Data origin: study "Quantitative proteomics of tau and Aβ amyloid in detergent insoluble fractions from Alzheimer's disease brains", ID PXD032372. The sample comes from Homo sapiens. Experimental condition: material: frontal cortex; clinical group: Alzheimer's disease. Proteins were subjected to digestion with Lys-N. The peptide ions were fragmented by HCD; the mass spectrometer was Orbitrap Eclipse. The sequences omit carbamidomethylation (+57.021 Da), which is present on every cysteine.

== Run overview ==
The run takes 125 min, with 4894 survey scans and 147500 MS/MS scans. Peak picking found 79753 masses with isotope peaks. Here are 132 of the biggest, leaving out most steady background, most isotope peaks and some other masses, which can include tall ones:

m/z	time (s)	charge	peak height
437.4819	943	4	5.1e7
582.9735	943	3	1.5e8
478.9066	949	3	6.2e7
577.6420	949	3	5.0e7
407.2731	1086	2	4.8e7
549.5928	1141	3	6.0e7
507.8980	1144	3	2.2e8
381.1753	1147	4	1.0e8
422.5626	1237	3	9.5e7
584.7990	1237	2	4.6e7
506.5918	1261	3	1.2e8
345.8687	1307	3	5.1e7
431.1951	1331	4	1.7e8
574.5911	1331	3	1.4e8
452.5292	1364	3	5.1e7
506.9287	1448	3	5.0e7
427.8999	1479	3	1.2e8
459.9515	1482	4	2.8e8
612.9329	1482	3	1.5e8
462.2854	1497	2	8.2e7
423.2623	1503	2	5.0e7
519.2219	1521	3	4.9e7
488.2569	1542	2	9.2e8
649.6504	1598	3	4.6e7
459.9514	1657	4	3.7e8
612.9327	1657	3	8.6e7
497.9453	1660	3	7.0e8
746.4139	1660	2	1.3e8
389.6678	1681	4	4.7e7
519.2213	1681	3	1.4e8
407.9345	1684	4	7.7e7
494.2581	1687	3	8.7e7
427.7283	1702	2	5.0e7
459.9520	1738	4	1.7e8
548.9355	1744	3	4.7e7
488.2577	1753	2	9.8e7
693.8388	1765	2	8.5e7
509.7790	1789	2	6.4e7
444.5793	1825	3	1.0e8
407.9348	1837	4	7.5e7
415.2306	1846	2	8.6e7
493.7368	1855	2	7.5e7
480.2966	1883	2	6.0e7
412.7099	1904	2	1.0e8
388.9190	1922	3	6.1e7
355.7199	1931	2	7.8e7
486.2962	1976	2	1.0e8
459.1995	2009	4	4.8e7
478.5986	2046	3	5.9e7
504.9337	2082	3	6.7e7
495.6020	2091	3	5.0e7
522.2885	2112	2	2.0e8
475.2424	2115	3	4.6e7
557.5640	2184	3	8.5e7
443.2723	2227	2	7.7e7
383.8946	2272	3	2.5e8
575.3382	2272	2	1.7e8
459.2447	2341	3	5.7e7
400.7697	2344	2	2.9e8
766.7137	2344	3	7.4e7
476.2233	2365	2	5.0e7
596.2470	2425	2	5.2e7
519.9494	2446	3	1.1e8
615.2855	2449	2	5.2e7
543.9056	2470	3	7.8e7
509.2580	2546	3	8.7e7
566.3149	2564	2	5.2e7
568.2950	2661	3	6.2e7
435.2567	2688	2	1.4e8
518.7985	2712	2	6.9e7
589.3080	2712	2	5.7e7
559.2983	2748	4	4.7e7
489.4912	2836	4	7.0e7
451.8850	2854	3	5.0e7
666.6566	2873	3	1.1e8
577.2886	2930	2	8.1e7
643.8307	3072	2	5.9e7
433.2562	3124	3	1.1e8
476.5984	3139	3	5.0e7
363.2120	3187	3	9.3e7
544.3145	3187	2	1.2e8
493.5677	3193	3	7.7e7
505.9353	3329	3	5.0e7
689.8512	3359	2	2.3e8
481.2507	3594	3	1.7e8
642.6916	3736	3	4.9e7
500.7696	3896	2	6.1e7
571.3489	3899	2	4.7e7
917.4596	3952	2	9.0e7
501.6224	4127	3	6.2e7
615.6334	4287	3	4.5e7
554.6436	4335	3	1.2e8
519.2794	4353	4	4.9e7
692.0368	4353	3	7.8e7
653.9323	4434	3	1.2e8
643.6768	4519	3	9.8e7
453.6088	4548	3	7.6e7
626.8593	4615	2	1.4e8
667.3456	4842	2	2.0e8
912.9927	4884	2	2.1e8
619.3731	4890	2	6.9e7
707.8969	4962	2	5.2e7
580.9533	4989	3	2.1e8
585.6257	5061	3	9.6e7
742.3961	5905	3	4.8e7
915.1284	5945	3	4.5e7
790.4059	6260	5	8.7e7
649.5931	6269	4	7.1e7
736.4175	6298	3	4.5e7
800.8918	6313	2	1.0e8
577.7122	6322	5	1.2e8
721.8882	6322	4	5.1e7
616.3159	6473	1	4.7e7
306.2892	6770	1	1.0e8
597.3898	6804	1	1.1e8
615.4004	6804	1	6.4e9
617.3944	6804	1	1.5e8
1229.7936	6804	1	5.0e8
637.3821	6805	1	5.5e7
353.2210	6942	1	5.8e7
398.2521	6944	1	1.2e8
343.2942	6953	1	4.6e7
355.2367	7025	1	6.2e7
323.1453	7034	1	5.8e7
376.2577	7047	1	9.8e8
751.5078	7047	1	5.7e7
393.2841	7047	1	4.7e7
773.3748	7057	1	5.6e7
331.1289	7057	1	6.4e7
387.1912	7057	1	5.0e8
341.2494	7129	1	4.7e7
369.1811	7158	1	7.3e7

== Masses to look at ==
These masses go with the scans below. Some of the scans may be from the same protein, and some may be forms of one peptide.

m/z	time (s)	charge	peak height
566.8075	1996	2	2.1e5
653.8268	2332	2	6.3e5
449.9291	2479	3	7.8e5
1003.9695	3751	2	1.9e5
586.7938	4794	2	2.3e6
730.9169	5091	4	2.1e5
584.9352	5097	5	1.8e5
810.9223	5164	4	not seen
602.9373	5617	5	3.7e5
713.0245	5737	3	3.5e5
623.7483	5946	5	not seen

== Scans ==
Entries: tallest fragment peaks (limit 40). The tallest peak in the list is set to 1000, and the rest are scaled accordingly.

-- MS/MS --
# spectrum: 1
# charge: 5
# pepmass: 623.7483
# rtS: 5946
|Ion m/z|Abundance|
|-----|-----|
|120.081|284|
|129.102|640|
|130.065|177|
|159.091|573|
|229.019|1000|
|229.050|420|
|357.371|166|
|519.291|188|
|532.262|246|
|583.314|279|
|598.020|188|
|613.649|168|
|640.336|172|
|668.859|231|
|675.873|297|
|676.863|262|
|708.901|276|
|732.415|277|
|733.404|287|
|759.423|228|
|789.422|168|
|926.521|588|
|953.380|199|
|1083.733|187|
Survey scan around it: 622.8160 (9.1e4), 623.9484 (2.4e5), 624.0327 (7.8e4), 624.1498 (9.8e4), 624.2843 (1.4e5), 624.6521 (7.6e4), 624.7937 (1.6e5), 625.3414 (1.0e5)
Marked peaks:
159.091	Imm-W
532.262	y4
583.314	y10-NH3++
675.873	b13++
732.415	b14++
926.521	y8
Leading candidate: KARDIPVVIDADGLWLVAQQPALIHGYR - 0.60

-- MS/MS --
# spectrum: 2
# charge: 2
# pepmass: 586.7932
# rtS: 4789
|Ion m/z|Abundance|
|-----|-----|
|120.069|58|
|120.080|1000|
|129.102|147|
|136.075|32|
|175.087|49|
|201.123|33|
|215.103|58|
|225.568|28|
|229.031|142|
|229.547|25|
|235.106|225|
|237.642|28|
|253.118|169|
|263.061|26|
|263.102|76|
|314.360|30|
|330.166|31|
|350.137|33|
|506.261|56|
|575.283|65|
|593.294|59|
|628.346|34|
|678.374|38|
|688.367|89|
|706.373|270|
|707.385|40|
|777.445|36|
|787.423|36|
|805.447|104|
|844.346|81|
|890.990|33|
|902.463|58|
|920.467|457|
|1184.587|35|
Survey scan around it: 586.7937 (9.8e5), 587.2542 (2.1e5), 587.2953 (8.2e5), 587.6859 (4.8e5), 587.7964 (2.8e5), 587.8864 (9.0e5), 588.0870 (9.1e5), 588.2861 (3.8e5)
Marked peaks:
120.080	Imm-F
201.123	SL internal
215.103	VD internal
235.106	y2-H2O
253.118	y2
263.102	DF internal
330.166	ESL internal
350.137	y3-H2O
506.261	b4
575.283	b5-H2O
593.294	b5
688.367	b6-H2O
706.373	b6
777.445	a7
787.423	b7-H2O
805.447	b7
902.463	b8-H2O
920.467	b8
Leading candidate: KTFESLVDFS - 0.99

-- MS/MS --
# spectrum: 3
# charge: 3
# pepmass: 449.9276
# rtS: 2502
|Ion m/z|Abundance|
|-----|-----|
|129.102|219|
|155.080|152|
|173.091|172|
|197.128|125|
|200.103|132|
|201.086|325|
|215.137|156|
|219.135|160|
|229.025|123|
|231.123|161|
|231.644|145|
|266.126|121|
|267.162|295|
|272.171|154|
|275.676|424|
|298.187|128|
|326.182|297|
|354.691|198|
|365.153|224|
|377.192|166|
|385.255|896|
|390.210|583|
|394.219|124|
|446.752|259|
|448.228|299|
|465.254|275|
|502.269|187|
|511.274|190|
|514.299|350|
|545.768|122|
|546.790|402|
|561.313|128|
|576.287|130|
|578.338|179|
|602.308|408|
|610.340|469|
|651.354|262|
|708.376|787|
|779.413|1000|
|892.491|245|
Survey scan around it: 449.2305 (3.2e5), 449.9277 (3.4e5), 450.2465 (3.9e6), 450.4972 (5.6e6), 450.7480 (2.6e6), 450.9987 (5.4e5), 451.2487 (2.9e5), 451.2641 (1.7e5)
Marked peaks: -
Leading candidate: unassigned

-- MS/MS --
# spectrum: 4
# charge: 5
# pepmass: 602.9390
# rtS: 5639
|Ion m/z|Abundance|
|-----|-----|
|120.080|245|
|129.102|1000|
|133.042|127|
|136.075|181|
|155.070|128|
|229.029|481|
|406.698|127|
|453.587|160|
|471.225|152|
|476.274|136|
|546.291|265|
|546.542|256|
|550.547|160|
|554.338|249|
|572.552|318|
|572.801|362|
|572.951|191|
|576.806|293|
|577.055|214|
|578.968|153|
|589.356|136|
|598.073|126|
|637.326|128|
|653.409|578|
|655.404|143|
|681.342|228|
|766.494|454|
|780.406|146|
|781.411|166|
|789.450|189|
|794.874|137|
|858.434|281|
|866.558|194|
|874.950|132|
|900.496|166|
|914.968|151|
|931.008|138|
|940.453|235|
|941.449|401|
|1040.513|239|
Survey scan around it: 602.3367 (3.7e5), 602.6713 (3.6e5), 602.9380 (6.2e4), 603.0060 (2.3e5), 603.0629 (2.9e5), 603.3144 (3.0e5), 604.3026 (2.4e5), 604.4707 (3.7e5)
Marked peaks: -
Leading candidate: unknown

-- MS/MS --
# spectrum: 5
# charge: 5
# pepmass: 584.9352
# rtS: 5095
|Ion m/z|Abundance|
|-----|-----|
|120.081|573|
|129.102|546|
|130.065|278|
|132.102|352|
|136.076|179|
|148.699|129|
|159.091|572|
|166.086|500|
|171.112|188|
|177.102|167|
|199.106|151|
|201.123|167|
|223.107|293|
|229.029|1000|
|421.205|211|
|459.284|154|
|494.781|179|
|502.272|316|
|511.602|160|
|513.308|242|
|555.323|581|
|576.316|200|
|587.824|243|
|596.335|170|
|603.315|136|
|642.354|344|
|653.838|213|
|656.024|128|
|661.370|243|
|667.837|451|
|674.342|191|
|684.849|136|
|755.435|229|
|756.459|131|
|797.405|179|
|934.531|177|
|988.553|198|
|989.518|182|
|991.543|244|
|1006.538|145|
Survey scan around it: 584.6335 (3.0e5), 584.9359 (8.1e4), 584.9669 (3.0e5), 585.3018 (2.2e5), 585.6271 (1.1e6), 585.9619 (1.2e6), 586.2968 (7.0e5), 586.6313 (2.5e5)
Marked peaks:
555.323	y5
576.316	b11-H2O++
642.354	y6
656.024	y19+++
661.370	b19+++
755.435	y7
934.531	b18++
991.543	b19++
Leading candidate: KDILKNAATVDELKASIGNIALSPSPVR - 0.60

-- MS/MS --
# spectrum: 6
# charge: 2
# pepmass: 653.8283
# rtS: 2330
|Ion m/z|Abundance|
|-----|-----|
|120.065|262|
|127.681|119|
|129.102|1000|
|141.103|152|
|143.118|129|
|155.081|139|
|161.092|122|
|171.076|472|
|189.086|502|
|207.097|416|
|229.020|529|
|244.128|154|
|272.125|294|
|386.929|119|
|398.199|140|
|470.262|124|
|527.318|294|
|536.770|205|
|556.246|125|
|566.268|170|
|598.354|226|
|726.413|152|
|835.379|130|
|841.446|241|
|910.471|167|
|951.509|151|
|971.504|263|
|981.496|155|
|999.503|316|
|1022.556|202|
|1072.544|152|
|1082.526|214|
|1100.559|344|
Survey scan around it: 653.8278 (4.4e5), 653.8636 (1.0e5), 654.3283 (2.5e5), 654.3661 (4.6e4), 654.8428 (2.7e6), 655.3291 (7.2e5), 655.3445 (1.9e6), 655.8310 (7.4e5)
Marked peaks:
120.065	y1
189.086	y2-H2O
207.097	y2
244.128	b2
527.318	b5
598.354	b6
726.413	b7
841.446	b8
981.496	b10-H2O
999.503	b10
1100.559	b11
Leading candidate: KDLGLAQDSATST - 0.99

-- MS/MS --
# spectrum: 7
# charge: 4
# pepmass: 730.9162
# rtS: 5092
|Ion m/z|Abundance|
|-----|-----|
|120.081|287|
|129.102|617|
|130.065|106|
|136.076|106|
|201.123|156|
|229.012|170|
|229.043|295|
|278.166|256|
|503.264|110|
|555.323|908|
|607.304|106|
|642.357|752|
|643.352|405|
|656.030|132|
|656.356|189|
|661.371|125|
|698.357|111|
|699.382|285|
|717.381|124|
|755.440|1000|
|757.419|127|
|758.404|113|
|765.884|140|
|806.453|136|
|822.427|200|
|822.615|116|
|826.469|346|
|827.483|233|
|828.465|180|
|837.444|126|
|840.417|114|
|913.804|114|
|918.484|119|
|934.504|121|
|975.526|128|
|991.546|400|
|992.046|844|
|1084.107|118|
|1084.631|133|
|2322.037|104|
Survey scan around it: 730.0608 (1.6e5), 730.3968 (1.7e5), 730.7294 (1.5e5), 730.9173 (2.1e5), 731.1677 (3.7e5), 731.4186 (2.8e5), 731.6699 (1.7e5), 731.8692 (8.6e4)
Marked peaks:
278.166	y5++
555.323	y5
642.357	y6
656.030	y19+++
661.371	b19+++
755.440	y7
826.469	y8
991.546	b19++
992.046	b19++ 13C
Leading candidate: KDILKNAATVDELKASIGNIALSPSPVR - 0.60

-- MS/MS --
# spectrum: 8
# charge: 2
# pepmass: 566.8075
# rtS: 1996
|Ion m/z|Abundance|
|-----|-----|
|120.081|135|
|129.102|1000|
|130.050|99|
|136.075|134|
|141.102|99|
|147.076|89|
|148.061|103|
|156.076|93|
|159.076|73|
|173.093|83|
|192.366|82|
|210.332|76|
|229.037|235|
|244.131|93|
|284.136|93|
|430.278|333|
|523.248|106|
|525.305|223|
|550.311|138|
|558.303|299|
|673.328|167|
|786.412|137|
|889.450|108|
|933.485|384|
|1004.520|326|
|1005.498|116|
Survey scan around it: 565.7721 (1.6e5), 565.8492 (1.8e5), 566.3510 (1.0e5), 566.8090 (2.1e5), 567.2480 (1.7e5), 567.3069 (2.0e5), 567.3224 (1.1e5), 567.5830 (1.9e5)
Marked peaks:
120.081	Imm-F
558.303	y5
673.328	y6
786.412	y7
933.485	y8
1004.520	y9
Leading candidate: KAFLDARNPT - 0.99

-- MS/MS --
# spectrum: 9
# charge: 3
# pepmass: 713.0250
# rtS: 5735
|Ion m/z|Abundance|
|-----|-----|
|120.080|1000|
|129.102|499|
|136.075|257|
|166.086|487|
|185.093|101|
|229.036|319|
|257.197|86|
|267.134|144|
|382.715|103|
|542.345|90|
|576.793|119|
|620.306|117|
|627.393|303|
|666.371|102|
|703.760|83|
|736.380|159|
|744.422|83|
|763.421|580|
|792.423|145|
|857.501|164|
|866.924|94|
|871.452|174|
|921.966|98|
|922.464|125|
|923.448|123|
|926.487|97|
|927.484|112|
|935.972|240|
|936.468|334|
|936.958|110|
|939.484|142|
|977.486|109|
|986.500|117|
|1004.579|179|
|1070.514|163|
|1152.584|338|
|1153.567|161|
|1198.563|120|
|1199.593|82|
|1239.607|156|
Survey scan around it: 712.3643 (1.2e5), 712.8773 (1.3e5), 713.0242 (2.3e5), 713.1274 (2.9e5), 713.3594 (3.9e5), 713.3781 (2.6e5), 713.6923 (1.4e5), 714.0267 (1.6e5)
Marked peaks:
120.080	Imm-F
129.102	b2++
166.086	y1
257.197	b2
267.134	y2
792.423	b7
871.452	b14++
922.464	b8-NH3
923.448	y7
935.972	b15++
936.468	b15++ 13C
939.484	b8
977.486	b16-H2O++
986.500	b16++
1070.514	y8
1198.563	y9
Leading candidate: KKDFSSVFQFLREEETF - 0.99
Probably mixed in: KSTLINSLFLTDLYSPEYPGPSHRI, 4+, precursor 712.88. Ions: y6 666.371, b7 744.422, y7 763.421, y8 926.487, b9 1004.579, y10 1152.584, y11 1239.607

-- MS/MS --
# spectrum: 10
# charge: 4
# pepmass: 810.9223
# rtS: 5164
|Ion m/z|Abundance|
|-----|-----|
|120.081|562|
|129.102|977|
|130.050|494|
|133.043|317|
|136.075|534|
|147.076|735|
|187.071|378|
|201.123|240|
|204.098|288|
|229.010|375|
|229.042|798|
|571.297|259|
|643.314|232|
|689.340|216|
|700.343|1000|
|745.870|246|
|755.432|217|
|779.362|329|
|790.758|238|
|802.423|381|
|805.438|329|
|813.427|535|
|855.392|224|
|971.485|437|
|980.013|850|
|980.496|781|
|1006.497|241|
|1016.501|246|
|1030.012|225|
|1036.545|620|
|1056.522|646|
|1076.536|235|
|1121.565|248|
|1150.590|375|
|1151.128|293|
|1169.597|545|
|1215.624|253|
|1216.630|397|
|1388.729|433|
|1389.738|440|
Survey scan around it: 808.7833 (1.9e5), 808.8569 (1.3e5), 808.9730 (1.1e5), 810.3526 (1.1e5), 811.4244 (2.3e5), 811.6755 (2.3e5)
Marked peaks:
120.081	Imm-F
130.050	y1-NH3
133.043	Imm-C(cam)
147.076	y1
187.071	EG internal
201.123	IS internal
700.343	b7
813.427	b8
971.485	y18-NH3++
980.013	y18++
1036.545	y19++
1056.522	b11
1150.590	b23++
1169.597	b12
1216.630	y11
1388.729	y13
1389.738	y13 13C
Leading candidate: KCSGPLGIEGGIISNQQITASSTHRALFGLQ - 0.90

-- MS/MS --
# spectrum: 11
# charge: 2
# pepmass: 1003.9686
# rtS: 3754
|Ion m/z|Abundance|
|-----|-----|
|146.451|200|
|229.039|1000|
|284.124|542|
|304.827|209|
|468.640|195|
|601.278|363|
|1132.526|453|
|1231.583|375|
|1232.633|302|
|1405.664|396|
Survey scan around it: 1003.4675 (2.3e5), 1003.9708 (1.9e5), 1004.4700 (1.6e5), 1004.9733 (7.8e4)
Marked peaks:
284.124	PAD internal
601.278	y6
1132.526	b10
1231.583	b11
1405.664	b13
Leading candidate: KEFQDAGEQVVSSPADVAE selected as M+1 - 0.60

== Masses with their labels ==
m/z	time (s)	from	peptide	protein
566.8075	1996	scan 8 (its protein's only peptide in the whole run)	KAFLDARNPT	TIAM2 (rests on one peptide)
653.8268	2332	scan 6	KDLGLAQDSATST	HIBADH
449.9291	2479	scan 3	unassigned	-
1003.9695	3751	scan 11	KEFQDAGEQVVSSPADVAE selected as M+1 (uncertain)	HIBADH, if the peptide is right
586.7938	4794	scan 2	KTFESLVDFS	HADH
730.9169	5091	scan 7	KDILKNAATVDELKASIGNIALSPSPVR (uncertain)	SGIP1, if the peptide is right
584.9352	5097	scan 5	KDILKNAATVDELKASIGNIALSPSPVR (uncertain)	SGIP1, if the peptide is right
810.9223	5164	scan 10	KCSGPLGIEGGIISNQQITASSTHRALFGLQ	EDIL3
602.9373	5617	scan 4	unassigned	-
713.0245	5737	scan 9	KKDFSSVFQFLREEETF	HIBADH
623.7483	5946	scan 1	KARDIPVVIDADGLWLVAQQPALIHGYR (uncertain)	NAXD, if the peptide is right

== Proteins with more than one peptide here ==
- Scans 6 and 9: 2 peptides of 3-hydroxyisobutyrate dehydrogenase, mitochondrial (HIBADH, P31937). These scans cover residues 284-296 and 320-336 of its 336 residues. Scan 11 may belong here too.